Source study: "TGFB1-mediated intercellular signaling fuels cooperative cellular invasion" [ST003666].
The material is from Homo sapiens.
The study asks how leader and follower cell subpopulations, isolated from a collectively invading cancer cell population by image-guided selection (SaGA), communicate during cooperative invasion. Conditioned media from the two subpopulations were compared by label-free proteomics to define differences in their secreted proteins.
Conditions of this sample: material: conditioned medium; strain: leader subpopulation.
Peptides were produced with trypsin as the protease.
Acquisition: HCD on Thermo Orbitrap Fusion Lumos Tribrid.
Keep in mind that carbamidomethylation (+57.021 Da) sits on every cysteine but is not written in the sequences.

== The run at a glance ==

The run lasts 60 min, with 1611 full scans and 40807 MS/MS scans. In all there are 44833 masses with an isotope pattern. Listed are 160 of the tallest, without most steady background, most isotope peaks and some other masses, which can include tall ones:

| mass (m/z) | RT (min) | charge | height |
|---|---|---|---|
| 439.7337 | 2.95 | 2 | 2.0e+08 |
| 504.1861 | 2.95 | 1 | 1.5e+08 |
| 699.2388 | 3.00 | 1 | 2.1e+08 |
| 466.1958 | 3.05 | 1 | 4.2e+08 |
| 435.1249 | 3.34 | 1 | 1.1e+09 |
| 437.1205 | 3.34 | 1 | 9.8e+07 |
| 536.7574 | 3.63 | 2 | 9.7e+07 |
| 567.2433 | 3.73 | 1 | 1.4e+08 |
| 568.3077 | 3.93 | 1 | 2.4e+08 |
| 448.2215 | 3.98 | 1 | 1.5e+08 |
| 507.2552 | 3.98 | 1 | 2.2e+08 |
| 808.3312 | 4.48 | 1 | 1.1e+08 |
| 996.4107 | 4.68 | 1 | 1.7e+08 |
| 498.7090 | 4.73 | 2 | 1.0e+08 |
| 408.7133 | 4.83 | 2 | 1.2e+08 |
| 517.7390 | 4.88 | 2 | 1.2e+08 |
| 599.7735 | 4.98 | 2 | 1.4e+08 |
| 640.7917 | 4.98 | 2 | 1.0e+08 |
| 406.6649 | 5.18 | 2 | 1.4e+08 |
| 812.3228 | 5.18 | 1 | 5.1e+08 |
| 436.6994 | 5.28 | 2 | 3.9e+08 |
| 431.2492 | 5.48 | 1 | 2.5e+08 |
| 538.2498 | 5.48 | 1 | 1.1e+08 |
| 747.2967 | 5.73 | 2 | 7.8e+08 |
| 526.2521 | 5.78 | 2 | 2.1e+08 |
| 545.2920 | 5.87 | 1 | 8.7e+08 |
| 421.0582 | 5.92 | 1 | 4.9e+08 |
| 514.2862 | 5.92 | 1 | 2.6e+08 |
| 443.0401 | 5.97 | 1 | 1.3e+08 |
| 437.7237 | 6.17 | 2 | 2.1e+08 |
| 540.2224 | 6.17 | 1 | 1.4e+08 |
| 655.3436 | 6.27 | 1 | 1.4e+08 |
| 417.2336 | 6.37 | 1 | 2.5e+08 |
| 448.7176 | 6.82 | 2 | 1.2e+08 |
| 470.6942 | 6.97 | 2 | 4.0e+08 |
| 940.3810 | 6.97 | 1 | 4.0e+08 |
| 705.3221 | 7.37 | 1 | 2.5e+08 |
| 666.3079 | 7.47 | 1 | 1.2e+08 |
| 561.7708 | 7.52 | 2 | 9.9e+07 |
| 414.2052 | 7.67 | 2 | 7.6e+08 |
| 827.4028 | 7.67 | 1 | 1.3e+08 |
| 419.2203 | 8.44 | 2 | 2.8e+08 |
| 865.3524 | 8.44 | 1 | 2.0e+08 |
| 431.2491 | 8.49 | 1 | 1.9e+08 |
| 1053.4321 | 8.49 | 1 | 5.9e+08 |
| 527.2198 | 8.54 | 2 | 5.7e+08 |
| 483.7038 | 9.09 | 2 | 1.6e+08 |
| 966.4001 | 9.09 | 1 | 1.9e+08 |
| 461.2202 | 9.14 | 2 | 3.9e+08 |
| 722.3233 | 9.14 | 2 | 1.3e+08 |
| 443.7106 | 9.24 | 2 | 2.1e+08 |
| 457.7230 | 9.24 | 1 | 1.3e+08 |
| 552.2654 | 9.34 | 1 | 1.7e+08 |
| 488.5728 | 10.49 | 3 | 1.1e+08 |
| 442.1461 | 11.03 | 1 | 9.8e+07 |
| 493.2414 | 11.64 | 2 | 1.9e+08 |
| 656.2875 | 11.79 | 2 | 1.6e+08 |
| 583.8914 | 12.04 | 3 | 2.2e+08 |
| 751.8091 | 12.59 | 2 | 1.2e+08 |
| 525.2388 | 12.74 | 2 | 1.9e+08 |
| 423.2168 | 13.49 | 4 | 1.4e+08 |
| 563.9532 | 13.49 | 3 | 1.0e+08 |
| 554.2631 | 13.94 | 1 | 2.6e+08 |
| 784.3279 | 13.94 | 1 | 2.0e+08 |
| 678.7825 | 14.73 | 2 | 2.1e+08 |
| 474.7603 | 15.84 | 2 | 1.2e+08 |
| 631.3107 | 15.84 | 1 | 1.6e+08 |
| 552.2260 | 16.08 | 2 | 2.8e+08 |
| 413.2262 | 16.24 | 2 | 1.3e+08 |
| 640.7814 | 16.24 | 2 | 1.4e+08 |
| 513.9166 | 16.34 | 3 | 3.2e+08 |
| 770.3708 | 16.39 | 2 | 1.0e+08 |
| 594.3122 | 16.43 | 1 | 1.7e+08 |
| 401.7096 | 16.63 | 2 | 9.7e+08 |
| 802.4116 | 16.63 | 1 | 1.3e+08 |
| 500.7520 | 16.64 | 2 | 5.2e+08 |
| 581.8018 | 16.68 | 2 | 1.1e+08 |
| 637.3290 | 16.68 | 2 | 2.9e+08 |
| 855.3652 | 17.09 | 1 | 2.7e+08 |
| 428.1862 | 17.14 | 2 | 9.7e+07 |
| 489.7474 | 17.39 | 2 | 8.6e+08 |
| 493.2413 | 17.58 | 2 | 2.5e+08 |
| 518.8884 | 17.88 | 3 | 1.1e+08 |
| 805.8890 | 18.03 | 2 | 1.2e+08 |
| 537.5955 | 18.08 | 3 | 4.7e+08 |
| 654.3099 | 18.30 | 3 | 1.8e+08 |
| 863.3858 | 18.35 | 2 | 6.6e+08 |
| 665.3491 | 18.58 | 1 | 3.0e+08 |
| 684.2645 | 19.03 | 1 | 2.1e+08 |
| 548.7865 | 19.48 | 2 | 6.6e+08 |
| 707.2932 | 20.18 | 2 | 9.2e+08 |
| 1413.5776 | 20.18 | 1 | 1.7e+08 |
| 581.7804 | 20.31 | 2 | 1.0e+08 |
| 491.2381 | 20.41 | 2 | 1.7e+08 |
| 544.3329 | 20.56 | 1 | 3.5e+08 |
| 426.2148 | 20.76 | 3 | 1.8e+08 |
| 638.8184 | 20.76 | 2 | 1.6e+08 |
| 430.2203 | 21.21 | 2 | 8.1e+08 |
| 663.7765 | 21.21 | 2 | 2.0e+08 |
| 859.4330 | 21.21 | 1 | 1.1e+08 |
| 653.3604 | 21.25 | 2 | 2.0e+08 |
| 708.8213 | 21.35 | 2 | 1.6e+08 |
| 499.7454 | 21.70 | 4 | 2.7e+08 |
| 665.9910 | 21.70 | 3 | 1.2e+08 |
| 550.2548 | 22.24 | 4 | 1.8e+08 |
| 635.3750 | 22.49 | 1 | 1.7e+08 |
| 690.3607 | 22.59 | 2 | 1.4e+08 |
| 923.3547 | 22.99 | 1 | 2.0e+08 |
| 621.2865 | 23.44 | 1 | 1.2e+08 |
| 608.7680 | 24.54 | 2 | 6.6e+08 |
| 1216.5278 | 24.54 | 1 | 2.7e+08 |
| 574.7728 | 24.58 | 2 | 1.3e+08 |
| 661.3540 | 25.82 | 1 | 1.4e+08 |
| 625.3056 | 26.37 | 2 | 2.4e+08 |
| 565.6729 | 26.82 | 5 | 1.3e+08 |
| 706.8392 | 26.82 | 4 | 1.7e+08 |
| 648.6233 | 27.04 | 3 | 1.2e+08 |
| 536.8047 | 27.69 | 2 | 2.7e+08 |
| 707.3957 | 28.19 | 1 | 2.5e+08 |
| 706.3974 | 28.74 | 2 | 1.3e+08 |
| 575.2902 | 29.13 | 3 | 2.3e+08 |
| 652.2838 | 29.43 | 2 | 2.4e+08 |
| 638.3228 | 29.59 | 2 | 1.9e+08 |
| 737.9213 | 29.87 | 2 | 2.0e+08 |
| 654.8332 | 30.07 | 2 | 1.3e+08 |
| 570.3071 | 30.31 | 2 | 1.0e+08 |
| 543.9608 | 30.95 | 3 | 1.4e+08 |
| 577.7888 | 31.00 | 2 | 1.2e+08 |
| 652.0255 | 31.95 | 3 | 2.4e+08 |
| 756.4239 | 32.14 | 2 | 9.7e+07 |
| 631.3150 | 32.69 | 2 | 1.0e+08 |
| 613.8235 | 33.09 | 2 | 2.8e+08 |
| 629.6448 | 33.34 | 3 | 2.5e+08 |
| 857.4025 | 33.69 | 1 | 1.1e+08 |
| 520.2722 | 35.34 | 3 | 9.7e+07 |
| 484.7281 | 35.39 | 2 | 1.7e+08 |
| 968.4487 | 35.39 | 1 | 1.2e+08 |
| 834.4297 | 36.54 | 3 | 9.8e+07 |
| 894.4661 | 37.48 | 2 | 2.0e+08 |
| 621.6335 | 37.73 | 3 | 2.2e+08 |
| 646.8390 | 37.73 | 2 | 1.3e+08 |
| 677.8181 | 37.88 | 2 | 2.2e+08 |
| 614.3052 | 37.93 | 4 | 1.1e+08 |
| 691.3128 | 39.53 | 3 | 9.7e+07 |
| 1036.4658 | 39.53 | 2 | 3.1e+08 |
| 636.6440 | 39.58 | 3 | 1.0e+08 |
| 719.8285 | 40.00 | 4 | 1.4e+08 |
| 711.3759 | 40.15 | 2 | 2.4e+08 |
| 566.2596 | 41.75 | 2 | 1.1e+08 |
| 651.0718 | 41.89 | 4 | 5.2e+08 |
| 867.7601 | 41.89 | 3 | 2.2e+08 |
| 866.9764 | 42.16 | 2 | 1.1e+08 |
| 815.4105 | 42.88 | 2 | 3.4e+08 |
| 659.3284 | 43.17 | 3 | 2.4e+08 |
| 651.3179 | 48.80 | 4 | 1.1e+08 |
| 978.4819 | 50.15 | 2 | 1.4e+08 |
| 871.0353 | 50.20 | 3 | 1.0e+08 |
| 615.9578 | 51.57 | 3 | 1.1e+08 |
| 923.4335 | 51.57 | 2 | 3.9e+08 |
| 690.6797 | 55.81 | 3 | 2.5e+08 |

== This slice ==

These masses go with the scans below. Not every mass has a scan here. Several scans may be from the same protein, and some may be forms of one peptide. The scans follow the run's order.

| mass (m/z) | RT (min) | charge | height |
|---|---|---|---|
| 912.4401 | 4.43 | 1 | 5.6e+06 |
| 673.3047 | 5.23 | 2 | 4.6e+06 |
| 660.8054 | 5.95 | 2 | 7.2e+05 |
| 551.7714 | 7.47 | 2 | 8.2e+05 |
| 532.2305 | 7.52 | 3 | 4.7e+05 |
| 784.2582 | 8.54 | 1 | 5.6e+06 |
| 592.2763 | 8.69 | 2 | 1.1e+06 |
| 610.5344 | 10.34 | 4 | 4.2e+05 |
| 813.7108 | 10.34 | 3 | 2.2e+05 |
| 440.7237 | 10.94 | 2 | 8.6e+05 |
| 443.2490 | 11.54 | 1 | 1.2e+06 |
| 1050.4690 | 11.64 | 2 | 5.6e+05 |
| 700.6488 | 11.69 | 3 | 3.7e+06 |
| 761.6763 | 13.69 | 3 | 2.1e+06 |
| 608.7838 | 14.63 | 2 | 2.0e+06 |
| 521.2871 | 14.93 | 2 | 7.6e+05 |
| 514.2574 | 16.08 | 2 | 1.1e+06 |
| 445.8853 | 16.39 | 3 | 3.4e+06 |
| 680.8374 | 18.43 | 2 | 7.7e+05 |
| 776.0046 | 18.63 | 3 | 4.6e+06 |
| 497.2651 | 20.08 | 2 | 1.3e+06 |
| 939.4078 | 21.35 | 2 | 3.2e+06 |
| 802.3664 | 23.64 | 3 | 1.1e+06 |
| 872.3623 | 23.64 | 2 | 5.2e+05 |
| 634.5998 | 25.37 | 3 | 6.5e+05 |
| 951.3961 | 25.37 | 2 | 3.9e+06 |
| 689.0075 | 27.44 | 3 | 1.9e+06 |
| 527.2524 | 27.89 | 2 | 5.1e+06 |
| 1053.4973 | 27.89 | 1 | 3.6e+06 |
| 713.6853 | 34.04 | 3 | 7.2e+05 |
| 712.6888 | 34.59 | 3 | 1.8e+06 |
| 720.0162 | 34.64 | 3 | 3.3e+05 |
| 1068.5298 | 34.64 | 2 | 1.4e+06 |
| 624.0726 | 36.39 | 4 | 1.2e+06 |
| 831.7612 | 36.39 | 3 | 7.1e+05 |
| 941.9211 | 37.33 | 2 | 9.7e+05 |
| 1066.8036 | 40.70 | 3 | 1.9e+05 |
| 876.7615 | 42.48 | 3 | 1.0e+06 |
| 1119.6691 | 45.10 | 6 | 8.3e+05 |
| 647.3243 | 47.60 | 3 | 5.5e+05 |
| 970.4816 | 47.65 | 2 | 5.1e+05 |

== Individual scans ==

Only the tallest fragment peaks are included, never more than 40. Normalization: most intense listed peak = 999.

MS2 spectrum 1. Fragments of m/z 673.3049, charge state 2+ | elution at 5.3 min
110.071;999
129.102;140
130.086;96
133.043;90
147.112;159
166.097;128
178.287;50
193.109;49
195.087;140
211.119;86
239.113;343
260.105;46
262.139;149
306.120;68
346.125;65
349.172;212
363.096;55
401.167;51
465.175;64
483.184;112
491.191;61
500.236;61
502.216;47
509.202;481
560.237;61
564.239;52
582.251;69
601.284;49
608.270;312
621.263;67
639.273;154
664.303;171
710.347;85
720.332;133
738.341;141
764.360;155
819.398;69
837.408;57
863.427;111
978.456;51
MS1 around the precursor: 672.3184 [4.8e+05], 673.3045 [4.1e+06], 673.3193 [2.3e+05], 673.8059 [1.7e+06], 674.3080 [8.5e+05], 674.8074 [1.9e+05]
Matched peaks:
147.112	y1 +K
262.139	y2 +D
349.172	y3 +S
509.202	y4 +C
608.270	y5 +V
764.360	y7 +GV
863.427	y8 +V
978.456	y9 +D
239.113	b2 +HT
483.184	b4 +ED
582.251	b5 +V
639.273	b6 +G
738.341	b7 +V
837.408	b8 +V
129.102	y1-H2O
130.086	y1-NH3
491.191	y4-H2O
465.175	b4-H2O
564.239	b5-H2O
621.263	b6-H2O
720.332	b7-H2O
819.398	b8-H2O
211.119	a2
710.347	a7
664.303	precursor-H2O++
260.105	int VC
346.125	int TED
363.096	int CSD
401.167	int EDVG
110.071	immonium H
133.043	immonium C(cam)
Shortlist: {"HTEDVGVVCSDK": "high, 99%"}
Protein: Lysyl oxidase homolog 2 (LOXL2, Q9Y4K0)

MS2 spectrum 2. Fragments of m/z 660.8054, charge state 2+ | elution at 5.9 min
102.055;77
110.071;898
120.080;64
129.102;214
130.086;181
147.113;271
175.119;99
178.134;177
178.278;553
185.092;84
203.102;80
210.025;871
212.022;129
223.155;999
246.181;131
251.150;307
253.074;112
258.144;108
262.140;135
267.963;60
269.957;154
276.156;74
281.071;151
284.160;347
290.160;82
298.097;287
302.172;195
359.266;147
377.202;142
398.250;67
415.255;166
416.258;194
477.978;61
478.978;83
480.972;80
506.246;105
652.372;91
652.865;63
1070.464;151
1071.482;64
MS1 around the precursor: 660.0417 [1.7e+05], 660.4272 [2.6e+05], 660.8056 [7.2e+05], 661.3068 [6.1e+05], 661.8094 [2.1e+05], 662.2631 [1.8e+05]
Matched peaks:
147.113	y1 +K
276.156	y2 +E
377.202	y3 +T
506.246	y4 +E
1070.464	y10
251.150	b2 +HI
129.102	y1-H2O
130.086	y1-NH3
258.144	y2-H2O
290.160	b3-H2O
223.155	a2
102.055	immonium E
110.071	immonium H
120.080	immonium F
Shortlist: {"HIGGSFSEETEK": "fairly high, 90%"}
Protein: Lysyl oxidase homolog 2 (LOXL2, Q9Y4K0)

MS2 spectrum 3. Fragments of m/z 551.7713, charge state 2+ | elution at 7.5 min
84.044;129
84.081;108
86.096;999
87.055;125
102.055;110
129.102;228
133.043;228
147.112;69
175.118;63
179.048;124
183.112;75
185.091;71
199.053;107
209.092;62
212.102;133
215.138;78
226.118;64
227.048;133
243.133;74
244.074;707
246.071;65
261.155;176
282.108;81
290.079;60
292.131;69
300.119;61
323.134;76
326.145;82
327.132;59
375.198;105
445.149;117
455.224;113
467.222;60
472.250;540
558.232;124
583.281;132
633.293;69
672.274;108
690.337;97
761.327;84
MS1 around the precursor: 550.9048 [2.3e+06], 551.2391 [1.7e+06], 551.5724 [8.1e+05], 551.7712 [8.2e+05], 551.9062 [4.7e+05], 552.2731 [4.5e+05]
Matched peaks:
147.112	y1 +K
690.337	y8
300.119	b3 +DPS
129.102	y1-H2O
282.108	b3-H2O
185.091	a2
84.044	immonium E-H2O
84.081	immonium K-NH3
86.096	immonium L/I
102.055	immonium E
Shortlist: {"DPSLGAGEAASK": "fairly high, 90%"}
Protein: A-kinase anchor protein 12 (AKAP12, Q02952)

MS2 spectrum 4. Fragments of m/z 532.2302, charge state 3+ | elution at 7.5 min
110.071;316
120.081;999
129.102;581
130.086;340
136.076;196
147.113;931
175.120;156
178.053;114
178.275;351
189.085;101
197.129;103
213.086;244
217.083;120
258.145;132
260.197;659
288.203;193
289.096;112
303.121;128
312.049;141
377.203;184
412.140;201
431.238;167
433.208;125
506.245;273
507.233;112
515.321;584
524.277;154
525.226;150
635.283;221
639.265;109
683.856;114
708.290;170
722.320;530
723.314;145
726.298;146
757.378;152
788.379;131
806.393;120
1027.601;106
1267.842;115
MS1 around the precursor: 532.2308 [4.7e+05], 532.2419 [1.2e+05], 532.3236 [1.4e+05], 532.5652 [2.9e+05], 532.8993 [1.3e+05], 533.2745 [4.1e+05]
Compared with scan 2, the neutral mass is about 274.07 Da heavier. Recurring here: that scan's y1, y3 and y4. Shifted by that mass: scan 2's b2 to 525.226 (b4 here).
Matched peaks:
147.113	y1 +K
377.203	y3 +TE
506.245	y4 +E
635.283	y5 +E
722.320	y6 +S
412.140	b3 +NCH
525.226	b4 +I
639.265	b6 +GG
726.298	b7 +S
129.102	y1-H2O
130.086	y1-NH3
258.145	y2-H2O
708.290	b7-H2O
189.085	int SE-CO
217.083	int SE
110.071	immonium H
120.081	immonium F
Shortlist: {"NCHIGGSFSEETEK": "high, 99%"}
Protein: Lysyl oxidase homolog 2 (LOXL2, Q9Y4K0)

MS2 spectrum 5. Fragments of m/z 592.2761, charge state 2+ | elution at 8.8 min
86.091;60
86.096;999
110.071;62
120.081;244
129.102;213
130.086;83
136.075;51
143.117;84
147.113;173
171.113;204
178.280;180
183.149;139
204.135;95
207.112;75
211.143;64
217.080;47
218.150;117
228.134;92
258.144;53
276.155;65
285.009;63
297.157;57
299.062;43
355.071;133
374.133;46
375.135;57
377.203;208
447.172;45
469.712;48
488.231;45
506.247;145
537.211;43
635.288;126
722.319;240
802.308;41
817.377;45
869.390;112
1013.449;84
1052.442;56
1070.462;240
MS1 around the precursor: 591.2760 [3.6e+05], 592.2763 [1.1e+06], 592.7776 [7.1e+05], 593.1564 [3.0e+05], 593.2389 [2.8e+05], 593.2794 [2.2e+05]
Relative to scan 2, this peptide measures about 137.06 Da lighter. The peaks in common include that scan's y1, y2, y3, y4 and y10.
Matched peaks:
147.113	y1 +K
276.155	y2 +E
377.203	y3 +T
506.247	y4 +E
635.288	y5 +E
722.319	y6 +S
869.390	y7 +F
1013.449	y9 +GS
1070.462	y10 +G
171.113	b2 +IG
228.134	b3 +G
129.102	y1-H2O
130.086	y1-NH3
258.144	y2-H2O
488.231	y4-H2O
469.712	y8-H2O++
1052.442	y10-H2O
297.157	b4-H2O
143.117	a2
217.080	int SE
447.172	int SEET
86.096	immonium L/I
120.081	immonium F
Shortlist: {"IGGSFSEETEK": "high, 99%"}
Protein: Lysyl oxidase homolog 2 (LOXL2, Q9Y4K0)

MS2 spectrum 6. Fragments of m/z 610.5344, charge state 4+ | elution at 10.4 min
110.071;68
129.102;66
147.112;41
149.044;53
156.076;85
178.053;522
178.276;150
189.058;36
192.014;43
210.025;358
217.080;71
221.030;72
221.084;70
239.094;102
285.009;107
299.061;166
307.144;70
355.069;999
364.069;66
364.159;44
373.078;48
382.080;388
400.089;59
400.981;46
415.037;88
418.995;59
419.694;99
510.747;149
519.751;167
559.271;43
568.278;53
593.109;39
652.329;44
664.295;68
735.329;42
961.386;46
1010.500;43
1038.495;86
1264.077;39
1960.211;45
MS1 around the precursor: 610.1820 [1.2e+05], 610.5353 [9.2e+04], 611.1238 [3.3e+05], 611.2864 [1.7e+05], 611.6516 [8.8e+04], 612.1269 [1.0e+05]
Matched peaks:
147.112	y1 +K
307.144	y2 +C
664.295	y5 +VEE
735.329	y6 +A
419.694	b7++
1038.495	b9 +IS
519.751	b9++
568.278	b10++ +P
652.329	b12++ +PA
129.102	y1-H2O
510.747	b9-H2O++
559.271	b10-H2O++
1010.500	a9
110.071	immonium H
Shortlist: {"REQSHAEISPPAESGQAVEECK": "fairly high, 90%"}
Protein: A-kinase anchor protein 12 (AKAP12, Q02952)

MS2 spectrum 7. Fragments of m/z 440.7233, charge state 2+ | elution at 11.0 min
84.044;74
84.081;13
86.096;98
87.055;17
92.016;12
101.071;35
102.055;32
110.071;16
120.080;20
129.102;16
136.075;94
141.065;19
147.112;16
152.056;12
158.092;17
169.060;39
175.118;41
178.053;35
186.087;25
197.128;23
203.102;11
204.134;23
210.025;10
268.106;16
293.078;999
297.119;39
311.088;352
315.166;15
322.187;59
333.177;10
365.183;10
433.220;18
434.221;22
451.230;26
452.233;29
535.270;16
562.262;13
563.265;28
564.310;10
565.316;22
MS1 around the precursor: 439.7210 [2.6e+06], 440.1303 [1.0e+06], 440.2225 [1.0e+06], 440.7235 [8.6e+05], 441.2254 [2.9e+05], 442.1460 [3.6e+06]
Matched peaks:
147.112	y1 +K
204.134	y2 +G
333.177	y3 +E
129.102	y1-H2O
315.166	y3-H2O
84.044	immonium E-H2O
84.081	immonium K-NH3
86.096	immonium L/I
102.055	immonium E
136.075	immonium Y
Shortlist: {"DGYVLEGK": "very low, 30%"}
Protein: Small ribosomal subunit protein eS8 (RPS8, P62241), if the peptide is right

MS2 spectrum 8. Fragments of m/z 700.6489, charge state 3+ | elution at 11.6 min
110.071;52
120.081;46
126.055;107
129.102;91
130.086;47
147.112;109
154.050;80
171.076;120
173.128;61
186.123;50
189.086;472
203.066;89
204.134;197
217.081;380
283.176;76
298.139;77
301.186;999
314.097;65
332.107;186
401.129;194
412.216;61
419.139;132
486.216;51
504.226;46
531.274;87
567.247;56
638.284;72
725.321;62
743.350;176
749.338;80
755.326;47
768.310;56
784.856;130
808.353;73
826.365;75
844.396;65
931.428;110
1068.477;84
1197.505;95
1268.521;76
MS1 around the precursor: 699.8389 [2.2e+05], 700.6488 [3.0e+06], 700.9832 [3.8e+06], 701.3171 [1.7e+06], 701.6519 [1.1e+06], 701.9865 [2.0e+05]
Matched peaks:
147.112	y1 +K
204.134	y2 +G
301.186	y3 +P
531.274	y5 +TE
743.350	y7 +PD
844.396	y8 +T
931.428	y9 +S
1068.477	y10 +H
749.338	y15++
784.856	y16++ +A
217.081	b2 +SE
332.107	b3 +D
419.139	b4 +S
129.102	y1-H2O
130.086	y1-NH3
186.123	y2-H2O
283.176	y3-H2O
412.216	y4-H2O
314.097	b3-H2O
401.129	b4-H2O
189.086	a2
203.066	int DS
110.071	immonium H
Shortlist: {"SEDSIAGSGVEHSTPDTEPGK": "high, 99%"}
Protein: A-kinase anchor protein 12 (AKAP12, Q02952)

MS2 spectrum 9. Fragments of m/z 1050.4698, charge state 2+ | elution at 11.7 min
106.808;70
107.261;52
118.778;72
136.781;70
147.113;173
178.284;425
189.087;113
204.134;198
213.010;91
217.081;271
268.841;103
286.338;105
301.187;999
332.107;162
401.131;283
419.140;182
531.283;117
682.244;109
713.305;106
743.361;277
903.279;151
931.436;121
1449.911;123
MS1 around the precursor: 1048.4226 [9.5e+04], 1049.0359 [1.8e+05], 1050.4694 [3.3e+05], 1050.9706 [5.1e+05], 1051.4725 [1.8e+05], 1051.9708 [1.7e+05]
Same neutral mass as scan 8, at another charge and at about the same time. Shared peaks include scan 8's b2, b3, b4, y1, y2, y3, y7 and y9.
Matched peaks:
147.113	y1 +K
204.134	y2 +G
301.187	y3 +P
743.361	y7
931.436	y9 +ST
217.081	b2 +SE
332.107	b3 +D
419.140	b4 +S
401.131	b4-H2O
189.087	a2
Shortlist: {"SEDSIAGSGVEHSTPDTEPGK": "fairly high, 90%"}
Protein: A-kinase anchor protein 12 (AKAP12, Q02952)

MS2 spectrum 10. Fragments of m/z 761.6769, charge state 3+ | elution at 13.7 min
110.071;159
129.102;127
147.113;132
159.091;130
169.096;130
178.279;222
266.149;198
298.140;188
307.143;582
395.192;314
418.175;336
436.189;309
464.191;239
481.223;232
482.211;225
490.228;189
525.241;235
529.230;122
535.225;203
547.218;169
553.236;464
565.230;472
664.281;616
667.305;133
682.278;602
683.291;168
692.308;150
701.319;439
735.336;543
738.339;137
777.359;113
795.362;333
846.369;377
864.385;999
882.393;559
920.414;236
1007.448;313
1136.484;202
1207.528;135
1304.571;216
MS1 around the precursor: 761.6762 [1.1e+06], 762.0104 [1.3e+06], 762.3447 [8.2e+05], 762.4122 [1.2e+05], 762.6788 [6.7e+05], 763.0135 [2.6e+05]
Relative to scan 6, this peptide measures about 156.10 Da lighter. The peaks in common include scan 6's y1, y2 and y6. Moved by the same mass, divided by the ion's charge: scan 6's b9 to 882.393 (b8 here), b10++ to 490.228 (b9++ here).
Matched peaks:
147.113	y1 +K
307.143	y2 +C
436.189	y3 +E
565.230	y4 +E
735.336	y6 +AV
920.414	y8 +GQ
1007.448	y9 +S
1136.484	y10 +E
1207.528	y11 +A
1304.571	y12 +P
701.319	y13++ +P
553.236	b5
682.278	b6 +E
795.362	b7 +I
882.393	b8 +S
490.228	b9++ +P
129.102	y1-H2O
418.175	y3-H2O
547.218	y4-H2O
846.369	y7-NH3
692.308	y13-H2O++
464.191	b4-H2O
535.225	b5-H2O
777.359	b7-H2O
864.385	b8-H2O
481.223	b9-H2O++
525.241	a5
169.096	int PA
266.149	int PPA
298.140	int PAE
395.192	int PPAE
110.071	immonium H
Shortlist: {"EQSHAEISPPAESGQAVEECK": "high, 99%"}
Protein: A-kinase anchor protein 12 (AKAP12, Q02952)

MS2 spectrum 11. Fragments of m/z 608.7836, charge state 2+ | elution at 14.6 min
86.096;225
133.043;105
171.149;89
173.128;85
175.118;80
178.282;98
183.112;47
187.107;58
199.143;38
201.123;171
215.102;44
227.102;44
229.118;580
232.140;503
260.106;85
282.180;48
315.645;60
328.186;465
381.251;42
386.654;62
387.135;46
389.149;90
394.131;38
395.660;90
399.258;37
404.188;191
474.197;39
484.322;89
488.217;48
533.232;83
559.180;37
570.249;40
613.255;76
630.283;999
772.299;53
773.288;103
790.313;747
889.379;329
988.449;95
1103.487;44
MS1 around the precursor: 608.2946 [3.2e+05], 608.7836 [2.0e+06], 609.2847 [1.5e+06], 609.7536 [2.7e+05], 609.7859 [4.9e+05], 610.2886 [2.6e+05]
Matched peaks:
175.118	y1 +R
232.140	y2 +G
404.188	y4 +GD
533.232	y5 +E
630.283	y6 +P
315.645	y6++
790.313	y7 +C
395.660	y7++
889.379	y8 +V
988.449	y9 +V
229.118	b2 +ID
328.186	b3 +V
613.255	y6-NH3
772.299	y7-H2O
773.288	y7-NH3
386.654	y7-H2O++
201.123	a2
171.149	int VV-CO
187.107	int DV-CO
199.143	int VV
215.102	int DV
227.102	int PE
260.106	int VC
387.135	int CPE
86.096	immonium L/I
133.043	immonium C(cam)
Shortlist: {"IDVVCPEGDGR": "high, 99%"}
Protein: Protease 1 (P15636, Achromobacter lyticus), a common contaminant

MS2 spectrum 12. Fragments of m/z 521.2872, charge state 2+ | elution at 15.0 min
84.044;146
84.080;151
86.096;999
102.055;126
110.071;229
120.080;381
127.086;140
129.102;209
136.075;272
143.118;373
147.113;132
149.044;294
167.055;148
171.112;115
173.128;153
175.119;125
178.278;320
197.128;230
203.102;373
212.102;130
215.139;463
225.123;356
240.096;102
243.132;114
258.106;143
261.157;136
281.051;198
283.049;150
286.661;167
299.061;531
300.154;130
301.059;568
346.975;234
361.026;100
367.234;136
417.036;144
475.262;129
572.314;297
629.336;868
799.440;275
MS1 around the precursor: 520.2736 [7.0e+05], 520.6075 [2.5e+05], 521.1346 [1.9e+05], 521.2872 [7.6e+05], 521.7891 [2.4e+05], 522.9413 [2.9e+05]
Matched peaks:
175.119	y1 +R
475.262	y5
572.314	y6 +P
286.661	y6++
629.336	y7 +G
799.440	y9 +GI
243.132	b2 +EL
300.154	b3 +G
225.123	b2-H2O
102.055	a1
215.139	a2
212.102	int GPG
84.044	immonium E-H2O
86.096	immonium L/I
Shortlist: {"ELGIGPGAATR": "high, 99%"}
Protein: Agrin (AGRN, O00468)

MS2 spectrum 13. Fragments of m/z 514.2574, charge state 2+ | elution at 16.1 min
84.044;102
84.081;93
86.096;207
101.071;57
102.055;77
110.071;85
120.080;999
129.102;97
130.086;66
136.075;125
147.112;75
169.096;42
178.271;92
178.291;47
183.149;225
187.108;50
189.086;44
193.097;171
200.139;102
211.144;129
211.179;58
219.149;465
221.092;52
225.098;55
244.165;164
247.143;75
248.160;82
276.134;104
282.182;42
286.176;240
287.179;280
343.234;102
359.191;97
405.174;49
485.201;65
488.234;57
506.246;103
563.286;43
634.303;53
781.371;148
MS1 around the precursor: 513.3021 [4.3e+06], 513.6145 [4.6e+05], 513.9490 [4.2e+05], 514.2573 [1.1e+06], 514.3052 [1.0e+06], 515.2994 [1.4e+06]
Matched peaks:
147.112	y1 +K
248.160	y2 +T
506.246	y4 +EE
634.303	y5 +Q
781.371	y6 +F
247.143	b2 +FV
129.102	y1-H2O
130.086	y1-NH3
359.191	y3-H2O
488.234	y4-H2O
219.149	a2
276.134	int FQ
405.174	int FQE
84.044	immonium E-H2O
84.081	immonium K-NH3
101.071	immonium Q
102.055	immonium E
120.080	immonium F
Shortlist: {"FVFQEETK": "high, 99%"}
Protein: A-kinase anchor protein 12 (AKAP12, Q02952)

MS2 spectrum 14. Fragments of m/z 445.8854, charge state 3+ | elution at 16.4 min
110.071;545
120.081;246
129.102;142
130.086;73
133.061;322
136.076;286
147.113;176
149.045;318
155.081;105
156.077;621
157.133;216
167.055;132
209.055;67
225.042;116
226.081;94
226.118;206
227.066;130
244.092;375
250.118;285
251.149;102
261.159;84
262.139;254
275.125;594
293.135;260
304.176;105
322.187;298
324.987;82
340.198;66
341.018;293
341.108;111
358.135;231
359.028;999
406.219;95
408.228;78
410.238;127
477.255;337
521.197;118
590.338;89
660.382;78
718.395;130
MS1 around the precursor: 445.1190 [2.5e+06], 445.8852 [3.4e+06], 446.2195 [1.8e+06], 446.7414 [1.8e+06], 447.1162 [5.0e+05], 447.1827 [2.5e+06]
Matched peaks:
156.077	y1 +H
293.135	y2 +H
406.219	y3 +I
477.255	y4 +A
590.338	y5 +I
718.395	y7 +GA
408.228	y8++ +P
244.092	b2 +DQ
358.135	b3 +N
521.197	b4 +Y
275.125	y2-H2O
226.081	b2-H2O
227.066	b2-NH3
341.108	b3-NH3
226.118	int PGA
322.187	int AIH
410.238	int PGAIA
110.071	immonium H
136.076	immonium Y
Shortlist: {"DQNYPGAIAIHH": "high, 99%"}
Protein: Protease 1 (P15636, Achromobacter lyticus), a common contaminant

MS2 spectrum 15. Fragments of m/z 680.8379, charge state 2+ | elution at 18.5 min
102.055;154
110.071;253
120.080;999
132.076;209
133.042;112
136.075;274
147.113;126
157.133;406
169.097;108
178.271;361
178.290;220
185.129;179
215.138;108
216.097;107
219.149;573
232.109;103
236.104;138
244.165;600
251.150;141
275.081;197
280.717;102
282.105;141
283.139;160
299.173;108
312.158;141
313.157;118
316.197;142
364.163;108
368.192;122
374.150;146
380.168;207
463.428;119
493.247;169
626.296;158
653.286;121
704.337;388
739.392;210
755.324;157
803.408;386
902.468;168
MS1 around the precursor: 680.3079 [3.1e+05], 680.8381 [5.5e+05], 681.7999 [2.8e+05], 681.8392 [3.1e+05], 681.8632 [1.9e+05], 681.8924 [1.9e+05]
Matched peaks:
147.113	y1 +K
244.165	y2 +P
704.337	y7
803.408	y8 +V
902.468	y9 +V
185.129	b2 +AL
299.173	b3 +N
157.133	a2
374.150	int NCV
133.042	immonium C(cam)
Shortlist: {"ALNCVVGSQGMPK": "high, 99%"}
Protein: T-complex protein 1 subunit alpha (TCP1, P17987)

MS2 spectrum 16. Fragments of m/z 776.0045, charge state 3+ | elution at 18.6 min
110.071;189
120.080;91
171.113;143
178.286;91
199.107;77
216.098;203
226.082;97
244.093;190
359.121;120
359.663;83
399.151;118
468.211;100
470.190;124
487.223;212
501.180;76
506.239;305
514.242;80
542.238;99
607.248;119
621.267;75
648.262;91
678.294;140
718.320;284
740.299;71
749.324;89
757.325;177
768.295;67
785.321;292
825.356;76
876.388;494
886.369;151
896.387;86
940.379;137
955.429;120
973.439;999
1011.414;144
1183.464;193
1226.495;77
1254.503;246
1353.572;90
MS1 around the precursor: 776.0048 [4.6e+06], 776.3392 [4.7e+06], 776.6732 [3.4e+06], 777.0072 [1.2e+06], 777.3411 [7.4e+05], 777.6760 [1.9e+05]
Matched peaks:
506.239	y4
621.267	y5 +D
718.320	y6 +P
359.663	y6++
876.388	y8 +TG
973.439	y9 +P
487.223	y9++
244.093	b2 +NE
359.121	b3 +D
648.262	b6 +FAA
785.321	b7 +H
1183.464	b11
1254.503	b12 +A
1353.572	b13 +V
757.325	y7-H2O
955.429	y9-H2O
226.082	b2-H2O
768.295	b7-NH3
216.098	a2
171.113	int AV
199.107	int PT
399.151	int PGED
468.211	int PTGPD
470.190	int PGEDA
501.180	int PDCQ
110.071	immonium H
120.080	immonium F
Shortlist: {"NEDFAAHPGEDAVPTGPDCQAK": "high, 99%"}
Protein: A-kinase anchor protein 12 (AKAP12, Q02952)

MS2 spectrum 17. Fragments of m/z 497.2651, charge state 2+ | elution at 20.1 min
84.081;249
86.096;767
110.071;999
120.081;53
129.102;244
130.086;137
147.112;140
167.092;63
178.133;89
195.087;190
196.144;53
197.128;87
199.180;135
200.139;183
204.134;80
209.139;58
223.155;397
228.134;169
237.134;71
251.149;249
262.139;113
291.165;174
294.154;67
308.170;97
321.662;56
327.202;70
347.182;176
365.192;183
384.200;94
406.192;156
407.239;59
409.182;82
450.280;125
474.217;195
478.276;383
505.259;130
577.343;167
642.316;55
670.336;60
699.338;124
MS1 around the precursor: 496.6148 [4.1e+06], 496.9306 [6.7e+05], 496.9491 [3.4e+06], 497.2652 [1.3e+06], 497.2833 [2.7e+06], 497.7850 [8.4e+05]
Matched peaks:
147.112	y1 +K
129.102	y1-H2O
130.086	y1-NH3
84.081	immonium K-NH3
86.096	immonium L/I
120.081	immonium F
Shortlist: {"QILEEFSK": "very low, 25%"}
Protein: Heterogeneous nuclear ribonucleoprotein Q (SYNCRIP, O60506), if the peptide is right

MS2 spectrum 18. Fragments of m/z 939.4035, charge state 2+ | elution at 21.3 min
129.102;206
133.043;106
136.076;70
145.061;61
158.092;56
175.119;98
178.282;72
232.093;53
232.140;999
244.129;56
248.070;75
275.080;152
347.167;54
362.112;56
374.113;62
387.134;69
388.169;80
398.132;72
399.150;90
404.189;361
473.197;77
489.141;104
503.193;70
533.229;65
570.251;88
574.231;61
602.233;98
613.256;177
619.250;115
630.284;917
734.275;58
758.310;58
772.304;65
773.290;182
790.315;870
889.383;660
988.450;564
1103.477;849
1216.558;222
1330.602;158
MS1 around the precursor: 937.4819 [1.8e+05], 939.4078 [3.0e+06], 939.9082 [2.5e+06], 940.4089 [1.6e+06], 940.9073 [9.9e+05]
Against scan 11, this peptide measures about 661.24 Da heavier. The peaks in common include that scan's y1, y2, y4, y5, y6, y7, y8 and y9.
Matched peaks:
175.119	y1 +R
232.140	y2 +G
347.167	y3 +D
404.189	y4 +G
533.229	y5 +E
630.284	y6 +P
790.315	y7 +C
889.383	y8 +V
988.450	y9 +V
1103.477	y10 +D
1216.558	y11 +I
1330.602	y12 +N
244.129	b3 +GVS
158.092	y1-NH3
613.256	y6-NH3
772.304	y7-H2O
773.290	y7-NH3
758.310	b8-NH3
129.102	a2
145.061	int SG
232.093	int SGS
248.070	int SC
275.080	int CN
362.112	int SCN
387.134	int CPE
399.150	int PEGD
503.193	int CNID
133.043	immonium C(cam)
Shortlist: {"GVSGSCNIDVVCPEGDGR": "high, 99%"}
Protein: Protease 1 (P15636, Achromobacter lyticus), a common contaminant

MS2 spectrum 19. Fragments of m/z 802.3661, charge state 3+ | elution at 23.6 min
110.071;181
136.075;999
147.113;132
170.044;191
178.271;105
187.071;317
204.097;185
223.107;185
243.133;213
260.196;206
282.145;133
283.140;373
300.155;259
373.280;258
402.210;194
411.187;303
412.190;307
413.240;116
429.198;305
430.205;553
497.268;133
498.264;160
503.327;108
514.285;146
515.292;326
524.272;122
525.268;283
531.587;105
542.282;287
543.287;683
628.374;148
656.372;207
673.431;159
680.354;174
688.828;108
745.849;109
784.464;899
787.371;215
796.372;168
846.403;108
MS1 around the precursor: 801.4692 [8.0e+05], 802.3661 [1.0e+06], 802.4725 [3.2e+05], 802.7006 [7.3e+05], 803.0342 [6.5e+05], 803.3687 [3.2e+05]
Matched peaks:
204.097	y2 +NA
283.140	b3 +PGQ
430.205	b4 +F
543.287	b5 +I
680.354	b6 +H
688.828	b12++
745.849	b14++ +GG
796.372	b15++ +T
187.071	y2-NH3
787.371	b15-H2O++
402.210	a4
110.071	immonium H
136.075	immonium Y
Shortlist: {"PGQFIHTNWTGHGGTVSSSSYNA": "fairly high, 90%"}
Protein: 6-phosphogluconate dehydrogenase, decarboxylating (PGD, P52209)

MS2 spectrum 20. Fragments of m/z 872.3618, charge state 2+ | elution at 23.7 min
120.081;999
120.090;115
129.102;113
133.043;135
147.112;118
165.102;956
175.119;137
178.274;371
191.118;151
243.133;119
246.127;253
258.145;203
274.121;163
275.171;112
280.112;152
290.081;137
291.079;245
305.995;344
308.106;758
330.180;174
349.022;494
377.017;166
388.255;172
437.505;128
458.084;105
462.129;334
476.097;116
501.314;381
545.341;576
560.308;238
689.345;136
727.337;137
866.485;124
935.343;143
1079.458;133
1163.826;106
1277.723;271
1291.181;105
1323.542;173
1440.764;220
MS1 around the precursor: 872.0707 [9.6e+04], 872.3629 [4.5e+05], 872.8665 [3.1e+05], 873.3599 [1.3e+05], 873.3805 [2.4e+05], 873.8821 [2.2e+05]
Matched peaks:
147.112	y1 +K
275.171	y2 +Q
388.255	y3 +I
560.308	y5 +GD
689.345	y6 +E
1079.458	y9 +TEC
1323.542	y11 +ED
308.106	b2 +FC
129.102	y1-H2O
258.145	y2-NH3
280.112	a2
462.129	int CEGD
120.081	immonium F
133.043	immonium C(cam)
Shortlist: {"FCLEDTECEGDIQK": "high, 99%"}
Protein: Lysyl oxidase homolog 2 (LOXL2, Q9Y4K0)

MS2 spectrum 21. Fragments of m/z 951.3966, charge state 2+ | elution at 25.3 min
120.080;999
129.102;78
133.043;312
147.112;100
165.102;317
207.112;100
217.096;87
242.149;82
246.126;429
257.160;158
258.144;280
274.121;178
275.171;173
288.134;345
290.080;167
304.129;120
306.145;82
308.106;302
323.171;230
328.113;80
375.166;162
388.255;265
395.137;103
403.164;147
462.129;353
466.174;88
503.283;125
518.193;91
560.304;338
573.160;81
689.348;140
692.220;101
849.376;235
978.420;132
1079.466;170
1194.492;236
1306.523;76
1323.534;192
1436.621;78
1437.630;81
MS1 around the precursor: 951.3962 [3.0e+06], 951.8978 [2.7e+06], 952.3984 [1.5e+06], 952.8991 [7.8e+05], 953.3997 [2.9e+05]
Relative to scan 20, this peptide measures about 158.07 Da heavier. Shared peaks include that scan's y1, y2, y3, y5, y6, y9 and y11. Moved by the same mass: scan 20's b2 to 466.174 (b4 here).
Matched peaks:
147.112	y1 +K
275.171	y2 +Q
388.255	y3 +I
503.283	y4 +D
560.304	y5 +G
689.348	y6 +E
849.376	y7 +C
978.420	y8 +E
1079.466	y9 +T
1194.492	y10 +D
1323.534	y11 +E
1436.621	y12 +L
306.145	b3 +ASF
466.174	b4 +C
129.102	y1-H2O
257.160	y2-H2O
258.144	y2-NH3
288.134	b3-H2O
242.149	int IQ
246.126	int CL-CO
274.121	int CL
290.080	int EC
308.106	int FC
395.137	int SFC
403.164	int CLE
462.129	int CEGD
518.193	int CLED
120.080	immonium F
133.043	immonium C(cam)
1437.630	y12 13C
Shortlist: {"ASFCLEDTECEGDIQK": "high, 99%"}
Protein: Lysyl oxidase homolog 2 (LOXL2, Q9Y4K0)

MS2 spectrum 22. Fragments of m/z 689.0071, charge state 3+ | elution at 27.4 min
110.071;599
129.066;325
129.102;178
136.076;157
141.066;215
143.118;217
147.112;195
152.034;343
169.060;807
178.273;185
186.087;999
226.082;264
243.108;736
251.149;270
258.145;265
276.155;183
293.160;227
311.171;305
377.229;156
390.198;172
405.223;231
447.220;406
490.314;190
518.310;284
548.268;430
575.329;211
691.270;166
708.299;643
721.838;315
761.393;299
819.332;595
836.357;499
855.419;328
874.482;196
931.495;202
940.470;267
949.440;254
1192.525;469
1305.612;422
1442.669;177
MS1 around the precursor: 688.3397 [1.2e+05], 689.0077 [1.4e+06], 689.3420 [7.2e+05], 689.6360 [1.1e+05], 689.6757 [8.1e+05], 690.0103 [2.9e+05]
Matched peaks:
147.112	y1 +K
276.155	y2 +E
390.198	y3 +N
447.220	y4 +G
548.268	y5 +T
708.299	y6 +C
836.357	y7 +Q
949.440	y8 +I
1192.525	y10 +NE
1305.612	y11 +L
1442.669	y12 +H
721.838	y12++
855.419	y15++ +GPI
940.470	y17++ +GI
186.087	b2 +GQ
243.108	b3 +G
129.102	y1-H2O
258.145	y2-H2O
691.270	y6-NH3
819.332	y7-NH3
169.060	b2-NH3
226.082	b3-NH3
251.149	int IH
405.223	int GPIH
575.329	int PIHLN
110.071	immonium H
Shortlist: {"GQGIGPIHLNEIQCTGNEK": "high, 99%"}
Protein: Lysyl oxidase homolog 2 (LOXL2, Q9Y4K0)

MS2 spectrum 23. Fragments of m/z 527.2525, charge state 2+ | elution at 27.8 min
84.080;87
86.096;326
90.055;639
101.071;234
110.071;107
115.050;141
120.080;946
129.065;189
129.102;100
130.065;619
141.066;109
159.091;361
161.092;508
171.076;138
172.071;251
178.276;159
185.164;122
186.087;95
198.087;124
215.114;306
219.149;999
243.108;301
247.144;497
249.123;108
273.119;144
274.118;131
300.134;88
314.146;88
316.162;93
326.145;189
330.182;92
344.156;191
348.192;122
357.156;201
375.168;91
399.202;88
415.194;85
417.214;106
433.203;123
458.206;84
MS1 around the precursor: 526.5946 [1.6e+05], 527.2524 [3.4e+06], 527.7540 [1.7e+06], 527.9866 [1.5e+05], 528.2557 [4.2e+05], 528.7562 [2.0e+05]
Matched peaks:
90.055	y1 +A
161.092	y2 +A
433.203	y6
247.144	b2 +VF
348.192	b3 +T
415.194	y6-H2O
330.182	b3-H2O
417.214	b4-H2O
219.149	a2
101.071	int GA-CO
115.050	int GG
129.065	int GA
172.071	int GGG
186.087	int GGA
243.108	int GGGA
249.123	int FT
273.119	int TGGG
274.118	int SW
357.156	int TSW-H2O
375.168	int TSW
120.080	immonium F
159.091	immonium W
Shortlist: {"VFTSWTGGGAA": "high, 99%"}
Protein: Protease 1 (P15636, Achromobacter lyticus), a common contaminant

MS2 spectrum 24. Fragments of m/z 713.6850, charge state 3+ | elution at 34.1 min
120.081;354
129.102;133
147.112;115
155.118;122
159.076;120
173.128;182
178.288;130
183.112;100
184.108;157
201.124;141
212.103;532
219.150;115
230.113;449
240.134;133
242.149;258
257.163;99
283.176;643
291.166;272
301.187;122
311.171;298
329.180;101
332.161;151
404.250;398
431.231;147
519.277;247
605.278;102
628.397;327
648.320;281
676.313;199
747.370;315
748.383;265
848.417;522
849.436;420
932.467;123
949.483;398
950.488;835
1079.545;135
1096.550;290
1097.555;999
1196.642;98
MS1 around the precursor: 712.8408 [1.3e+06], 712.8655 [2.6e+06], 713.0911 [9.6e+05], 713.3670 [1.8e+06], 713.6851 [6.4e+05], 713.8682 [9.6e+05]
Matched peaks:
147.112	y1 +K
605.278	y5
676.313	y6 +A
242.149	b2 +IQ
129.102	y1-H2O
120.081	immonium F
Shortlist: {"IQVQSSEASFTLTAAAEEEK": "low, 60%"}
Protein: A-kinase anchor protein 12 (AKAP12, Q02952), if the peptide is right

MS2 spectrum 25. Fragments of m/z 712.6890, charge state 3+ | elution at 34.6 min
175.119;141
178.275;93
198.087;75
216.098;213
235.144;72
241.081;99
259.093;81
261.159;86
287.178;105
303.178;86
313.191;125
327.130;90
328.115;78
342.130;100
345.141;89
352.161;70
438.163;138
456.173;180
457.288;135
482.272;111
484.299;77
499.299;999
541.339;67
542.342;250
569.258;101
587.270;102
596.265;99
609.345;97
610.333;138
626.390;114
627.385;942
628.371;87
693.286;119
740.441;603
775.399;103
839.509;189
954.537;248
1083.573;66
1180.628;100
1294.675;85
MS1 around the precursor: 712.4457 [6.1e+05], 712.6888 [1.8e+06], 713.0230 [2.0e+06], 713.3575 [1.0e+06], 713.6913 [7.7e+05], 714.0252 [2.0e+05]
Matched peaks:
175.119	y1 +R
303.178	y2 +Q
499.299	y4 +PV
740.441	y6 +LQ
839.509	y7 +V
954.537	y8 +D
1083.573	y9 +E
1180.628	y10 +P
1294.675	y12 +GG
775.399	y15++ +PGT
259.093	b2 +EE
587.270	b5 +SQL
482.272	y4-NH3
610.333	y5-NH3
241.081	b2-H2O
328.115	b3-H2O
456.173	b4-H2O
569.258	b5-H2O
198.087	int SQ-H2O
216.098	int SQ
327.130	int ESQ-H2O
342.130	int PED
345.141	int ESQ
Shortlist: {"EESQLPGTGGPEDVLQPVQR": "high, 99%"}
Protein: A-kinase anchor protein 12 (AKAP12, Q02952)

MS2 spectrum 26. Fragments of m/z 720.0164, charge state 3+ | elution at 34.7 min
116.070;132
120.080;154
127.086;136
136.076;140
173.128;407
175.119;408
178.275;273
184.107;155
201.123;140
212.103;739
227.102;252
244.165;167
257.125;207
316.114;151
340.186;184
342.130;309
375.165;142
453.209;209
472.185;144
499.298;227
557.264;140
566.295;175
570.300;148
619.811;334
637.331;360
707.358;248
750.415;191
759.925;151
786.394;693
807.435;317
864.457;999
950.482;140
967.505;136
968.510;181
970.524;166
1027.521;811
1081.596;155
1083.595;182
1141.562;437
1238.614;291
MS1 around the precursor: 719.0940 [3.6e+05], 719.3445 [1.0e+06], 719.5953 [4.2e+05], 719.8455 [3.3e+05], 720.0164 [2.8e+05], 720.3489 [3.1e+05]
Matched peaks:
175.119	y1 +R
499.298	y4 +PVQ
786.394	y15++
950.482	y18++ +SQL
Shortlist: {"EESQLPGTGGPEDVLQPVQR + a sodium ion in place of a proton (+21.982 Da) (site open)": "very low, 35%"}
Protein: A-kinase anchor protein 12 (AKAP12, Q02952), if the peptide is right

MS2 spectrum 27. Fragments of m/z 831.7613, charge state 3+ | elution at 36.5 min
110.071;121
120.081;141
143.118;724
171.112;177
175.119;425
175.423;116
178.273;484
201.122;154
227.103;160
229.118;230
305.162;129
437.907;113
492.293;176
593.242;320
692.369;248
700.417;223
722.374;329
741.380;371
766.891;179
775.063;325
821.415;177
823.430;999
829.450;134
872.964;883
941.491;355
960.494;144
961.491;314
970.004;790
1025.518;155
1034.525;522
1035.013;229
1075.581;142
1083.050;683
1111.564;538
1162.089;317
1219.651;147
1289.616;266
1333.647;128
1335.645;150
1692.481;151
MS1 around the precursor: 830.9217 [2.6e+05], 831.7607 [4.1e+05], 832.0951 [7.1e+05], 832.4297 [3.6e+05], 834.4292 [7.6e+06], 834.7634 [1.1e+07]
Matched peaks:
175.119	y1 +R
492.293	y4 +AVF
692.369	y6 +AE
821.415	y7 +E
766.891	y13++
823.430	y14++ +L
872.964	y15++ +V
941.491	y16++ +H
970.004	y17++ +G
1034.525	y18++ +E
1083.050	y19++ +P
1111.564	y20++ +G
741.380	y20+++
1162.089	y21++ +T
775.063	y21+++
171.112	b2 +GI
305.162	y2-NH3
961.491	y17-NH3++
1025.518	y18-H2O++
143.118	a2
201.122	int LS
227.103	int PE
110.071	immonium H
120.081	immonium F
Shortlist: {"GITGPEGHVLSRPEELEAEAVFR": "high, 99%"}
Protein: Isoform LCRMP-4 of Dihydropyrimidinase-related protein 3 (DPYSL3, Q14195-2) (or a close relative)

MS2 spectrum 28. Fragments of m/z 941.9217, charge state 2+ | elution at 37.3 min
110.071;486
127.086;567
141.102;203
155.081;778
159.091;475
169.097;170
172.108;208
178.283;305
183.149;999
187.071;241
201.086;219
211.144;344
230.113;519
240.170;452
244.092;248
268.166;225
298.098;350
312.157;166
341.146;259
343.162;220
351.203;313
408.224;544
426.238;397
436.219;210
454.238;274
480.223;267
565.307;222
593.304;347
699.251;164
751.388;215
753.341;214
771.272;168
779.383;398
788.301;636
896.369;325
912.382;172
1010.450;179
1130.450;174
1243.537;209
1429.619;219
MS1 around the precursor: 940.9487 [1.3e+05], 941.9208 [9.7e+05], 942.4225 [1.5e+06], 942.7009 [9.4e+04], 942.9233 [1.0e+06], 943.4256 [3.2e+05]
Matched peaks:
788.301	y7
1130.450	y10 +DNL
1243.537	y11 +L
1429.619	y12 +W
187.071	b2 +GE
244.092	b3 +G
341.146	b4 +P
201.086	y2-H2O
771.272	y7-NH3
436.219	b5-H2O
268.166	int GPI
343.162	int LDN
480.223	int DNLH
110.071	immonium H
159.091	immonium W
Shortlist: {"GEGPIWLDNLHCTGNEA": "fairly high, 90%"}
Protein: Lysyl oxidase homolog 2 (LOXL2, Q9Y4K0)

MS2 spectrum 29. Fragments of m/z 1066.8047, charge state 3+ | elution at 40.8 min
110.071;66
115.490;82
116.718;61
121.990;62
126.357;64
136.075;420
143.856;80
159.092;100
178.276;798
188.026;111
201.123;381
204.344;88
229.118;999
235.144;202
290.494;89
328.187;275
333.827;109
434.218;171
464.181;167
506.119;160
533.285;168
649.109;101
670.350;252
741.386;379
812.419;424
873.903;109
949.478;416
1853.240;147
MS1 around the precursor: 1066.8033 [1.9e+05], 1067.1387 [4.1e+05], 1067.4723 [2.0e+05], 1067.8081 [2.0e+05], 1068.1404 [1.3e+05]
Matched peaks:
434.218	y3 +VCR
533.285	y4 +V
670.350	y5 +H
741.386	y6 +A
812.419	y7 +A
949.478	y8 +H
229.118	b2 +VE
328.187	b3 +V
201.123	a2
464.181	int YDGQ
506.119	int CDDD
110.071	immonium H
136.075	immonium Y
159.092	immonium W
Shortlist: {"VEVYYDGQWGTVCDDDFSIHAAHVVCR": "fairly high, 90%"}
Protein: Lysyl oxidase homolog 2 (LOXL2, Q9Y4K0)

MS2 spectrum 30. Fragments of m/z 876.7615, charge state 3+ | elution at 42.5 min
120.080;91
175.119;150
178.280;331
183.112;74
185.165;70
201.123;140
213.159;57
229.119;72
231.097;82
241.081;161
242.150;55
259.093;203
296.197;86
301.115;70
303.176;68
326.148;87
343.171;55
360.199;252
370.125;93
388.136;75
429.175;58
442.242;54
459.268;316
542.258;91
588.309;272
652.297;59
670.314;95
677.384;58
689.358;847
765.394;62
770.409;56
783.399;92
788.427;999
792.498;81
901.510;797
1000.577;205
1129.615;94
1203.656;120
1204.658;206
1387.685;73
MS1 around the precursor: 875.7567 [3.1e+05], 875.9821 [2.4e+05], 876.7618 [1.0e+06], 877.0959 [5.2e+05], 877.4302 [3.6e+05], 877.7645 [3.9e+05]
Matched peaks:
175.119	y1 +R
303.176	y2 +Q
360.199	y3 +G
459.268	y4 +V
588.309	y5 +E
689.358	y6 +T
788.427	y7 +V
901.510	y8 +I
1000.577	y9 +V
1129.615	y10 +E
242.150	b3 +GAL
542.258	b6 +N(deam)GQ
670.314	b8 +GA
783.399	b9 +L
343.171	y3-NH3
442.242	y4-NH3
770.409	y7-H2O
652.297	b8-H2O
765.394	b9-H2O
183.112	int VT-H2O
185.165	int VI-CO
201.123	int VT
213.159	int VI
229.119	int LN(deam)
231.097	int TE
241.081	int EE-H2O
259.093	int EE
301.115	int N(deam)GQ
370.125	int EEE-H2O
388.136	int EEE
Shortlist: {"GALN(deam)GQGALNSQEEEEVIVTEVGQR": "fairly high, 95%"}
Protein: A-kinase anchor protein 12 (AKAP12, Q02952)

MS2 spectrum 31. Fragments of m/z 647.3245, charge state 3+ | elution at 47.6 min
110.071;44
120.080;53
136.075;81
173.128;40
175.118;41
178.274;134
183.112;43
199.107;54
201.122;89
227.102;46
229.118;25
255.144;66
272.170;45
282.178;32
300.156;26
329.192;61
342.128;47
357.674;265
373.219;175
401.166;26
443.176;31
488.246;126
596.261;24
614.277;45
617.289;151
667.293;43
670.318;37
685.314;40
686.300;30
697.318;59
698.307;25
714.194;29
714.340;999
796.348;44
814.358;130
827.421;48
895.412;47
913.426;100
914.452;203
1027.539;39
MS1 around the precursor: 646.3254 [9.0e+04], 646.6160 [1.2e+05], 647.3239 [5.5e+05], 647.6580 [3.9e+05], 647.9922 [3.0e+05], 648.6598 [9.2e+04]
Matched peaks:
175.118	y1 +R
272.170	y2 +P
373.219	y3 +T
488.246	y4 +D
617.289	y5 +E
714.340	y6 +P
357.674	y6++
827.421	y7 +I
914.452	y8 +S
1027.539	y9 +L
614.277	b7
685.314	b8 +A
814.358	b9 +E
913.426	b10 +V
255.144	y2-NH3
697.318	y6-NH3
596.261	b7-H2O
796.348	b9-H2O
895.412	b10-H2O
173.128	int LS-CO
183.112	int LS-H2O
199.107	int TP
201.122	int LS
227.102	int PE
229.118	int EV
300.156	int LGE
342.128	int PED
401.166	int EEAA
443.176	int PEDT
Shortlist: {"GGLGEEAAEVLSIPEDTPR": "high, 99%"}
Protein: Receptor-type tyrosine-protein phosphatase S (PTPRS, Q13332)

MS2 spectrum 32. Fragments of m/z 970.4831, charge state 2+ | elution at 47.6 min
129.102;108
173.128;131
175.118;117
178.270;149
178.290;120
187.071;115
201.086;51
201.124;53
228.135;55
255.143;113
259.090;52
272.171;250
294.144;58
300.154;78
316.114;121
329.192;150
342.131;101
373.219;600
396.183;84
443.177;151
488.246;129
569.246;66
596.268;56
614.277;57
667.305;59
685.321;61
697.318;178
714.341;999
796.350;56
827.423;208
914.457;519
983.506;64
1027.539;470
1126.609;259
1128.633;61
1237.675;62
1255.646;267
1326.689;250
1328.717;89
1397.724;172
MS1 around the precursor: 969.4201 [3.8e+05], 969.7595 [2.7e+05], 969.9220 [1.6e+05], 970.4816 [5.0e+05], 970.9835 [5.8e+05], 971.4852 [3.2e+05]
The same neutral mass as scan 31, at another charge and at about the same time. Recurring here: scan 31's y1, y2, y3, y4, y6, y7, y8 and y9.
Matched peaks:
175.118	y1 +R
272.171	y2 +P
373.219	y3 +T
488.246	y4 +D
714.341	y6 +PE
827.423	y7 +I
914.457	y8 +S
1027.539	y9 +L
1126.609	y10 +V
1255.646	y11 +E
1326.689	y12 +A
1397.724	y13 +A
228.135	b3 +GGL
614.277	b7
685.321	b8 +A
255.143	y2-NH3
697.318	y6-NH3
396.183	b5-H2O
596.268	b7-H2O
667.305	b8-H2O
796.350	b9-H2O
173.128	int LS-CO
187.071	int GE
201.086	int EA
201.124	int LS
259.090	int EE
300.154	int LGE
316.114	int GEE
342.131	int PED
443.177	int PEDT
Shortlist: {"GGLGEEAAEVLSIPEDTPR": "high, 99%"}
Protein: Receptor-type tyrosine-protein phosphatase S (PTPRS, Q13332)

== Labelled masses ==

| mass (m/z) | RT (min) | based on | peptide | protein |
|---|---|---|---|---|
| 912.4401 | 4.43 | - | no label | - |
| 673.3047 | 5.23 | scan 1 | HTEDVGVVCSDK | LOXL2 |
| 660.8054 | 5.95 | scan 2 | HIGGSFSEETEK | LOXL2 |
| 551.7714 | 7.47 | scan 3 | DPSLGAGEAASK | AKAP12 |
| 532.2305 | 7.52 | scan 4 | NCHIGGSFSEETEK | LOXL2 |
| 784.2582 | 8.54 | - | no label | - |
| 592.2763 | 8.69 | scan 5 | IGGSFSEETEK | LOXL2 |
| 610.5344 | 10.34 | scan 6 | REQSHAEISPPAESGQAVEECK | AKAP12 |
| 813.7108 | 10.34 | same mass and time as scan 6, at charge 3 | REQSHAEISPPAESGQAVEECK | AKAP12 |
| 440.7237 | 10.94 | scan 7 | DGYVLEGK (only a guess) | RPS8, if the peptide is right |
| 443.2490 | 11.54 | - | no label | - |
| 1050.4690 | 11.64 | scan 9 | SEDSIAGSGVEHSTPDTEPGK | AKAP12 |
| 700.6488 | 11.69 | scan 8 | SEDSIAGSGVEHSTPDTEPGK | AKAP12 |
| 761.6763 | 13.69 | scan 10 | EQSHAEISPPAESGQAVEECK | AKAP12 |
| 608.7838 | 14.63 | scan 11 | IDVVCPEGDGR | Protease 1 (P15636) of Achromobacter lyticus, a contaminant |
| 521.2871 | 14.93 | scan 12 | ELGIGPGAATR | AGRN |
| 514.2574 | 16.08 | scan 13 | FVFQEETK | AKAP12 |
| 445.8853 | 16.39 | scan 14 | DQNYPGAIAIHH | Protease 1 (P15636) of Achromobacter lyticus, a contaminant |
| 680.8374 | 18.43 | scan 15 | ALNCVVGSQGMPK | TCP1 |
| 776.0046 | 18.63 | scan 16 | NEDFAAHPGEDAVPTGPDCQAK | AKAP12 |
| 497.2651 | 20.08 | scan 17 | QILEEFSK (only a guess) | SYNCRIP, if the peptide is right |
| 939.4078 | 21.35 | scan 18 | GVSGSCNIDVVCPEGDGR | Protease 1 (P15636) of Achromobacter lyticus, a contaminant |
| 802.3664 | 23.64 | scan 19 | PGQFIHTNWTGHGGTVSSSSYNA | PGD |
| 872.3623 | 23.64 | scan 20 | FCLEDTECEGDIQK | LOXL2 |
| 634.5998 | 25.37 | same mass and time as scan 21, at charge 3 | ASFCLEDTECEGDIQK | LOXL2 |
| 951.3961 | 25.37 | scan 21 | ASFCLEDTECEGDIQK | LOXL2 |
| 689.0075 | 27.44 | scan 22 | GQGIGPIHLNEIQCTGNEK | LOXL2 |
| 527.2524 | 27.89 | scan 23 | VFTSWTGGGAA | Protease 1 (P15636) of Achromobacter lyticus, a contaminant |
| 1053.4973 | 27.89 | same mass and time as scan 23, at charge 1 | VFTSWTGGGAA | Protease 1 (P15636) of Achromobacter lyticus, a contaminant |
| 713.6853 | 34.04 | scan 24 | IQVQSSEASFTLTAAAEEEK (uncertain) | AKAP12, if the peptide is right |
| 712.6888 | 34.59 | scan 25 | EESQLPGTGGPEDVLQPVQR | AKAP12 |
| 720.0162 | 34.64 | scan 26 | EESQLPGTGGPEDVLQPVQR with a sodium ion in place of a proton (+21.982 Da); the site is not settled (only a guess) | AKAP12, if the peptide is right |
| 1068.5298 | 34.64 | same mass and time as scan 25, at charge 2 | EESQLPGTGGPEDVLQPVQR | AKAP12 |
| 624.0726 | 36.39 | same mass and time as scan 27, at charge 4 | GITGPEGHVLSRPEELEAEAVFR | DPYSL3 (or a close relative) |
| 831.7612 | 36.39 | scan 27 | GITGPEGHVLSRPEELEAEAVFR | DPYSL3 (or a close relative) |
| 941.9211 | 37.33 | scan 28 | GEGPIWLDNLHCTGNEA | LOXL2 |
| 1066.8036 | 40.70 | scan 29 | VEVYYDGQWGTVCDDDFSIHAAHVVCR | LOXL2 |
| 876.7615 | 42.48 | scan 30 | GALN(deam)GQGALNSQEEEEVIVTEVGQR | AKAP12 |
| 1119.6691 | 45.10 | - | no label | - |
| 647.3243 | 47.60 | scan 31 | GGLGEEAAEVLSIPEDTPR | PTPRS |
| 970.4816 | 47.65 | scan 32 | GGLGEEAAEVLSIPEDTPR | PTPRS |

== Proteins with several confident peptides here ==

- Scans 1, 2, 4, 5, 20, 21, 22, 28 and 29: 9 peptides of Lysyl oxidase homolog 2 (LOXL2, Q9Y4K0). These scans cover residues 72-98, 117-133, 150-161, 382-400, 654-669 and 745-758 of its 774 residues.
- Scans 3, 6, 8, 9, 10, 13, 16, 25 and 30: 8 peptides of A-kinase anchor protein 12 (AKAP12, Q02952). These scans cover residues 86-110, 217-228, 245-266, 780-800, 1052-1071, 1227-1234 and 1461-1482 of its 1782 residues. Scans 24 and 26 may belong here too.
- Scans 11, 14, 18 and 23: 4 peptides of Protease 1 (P15636, Achromobacter lyticus), a common contaminant. These scans cover residues 206-223, 343-354 and 435-445 of its 653 residues.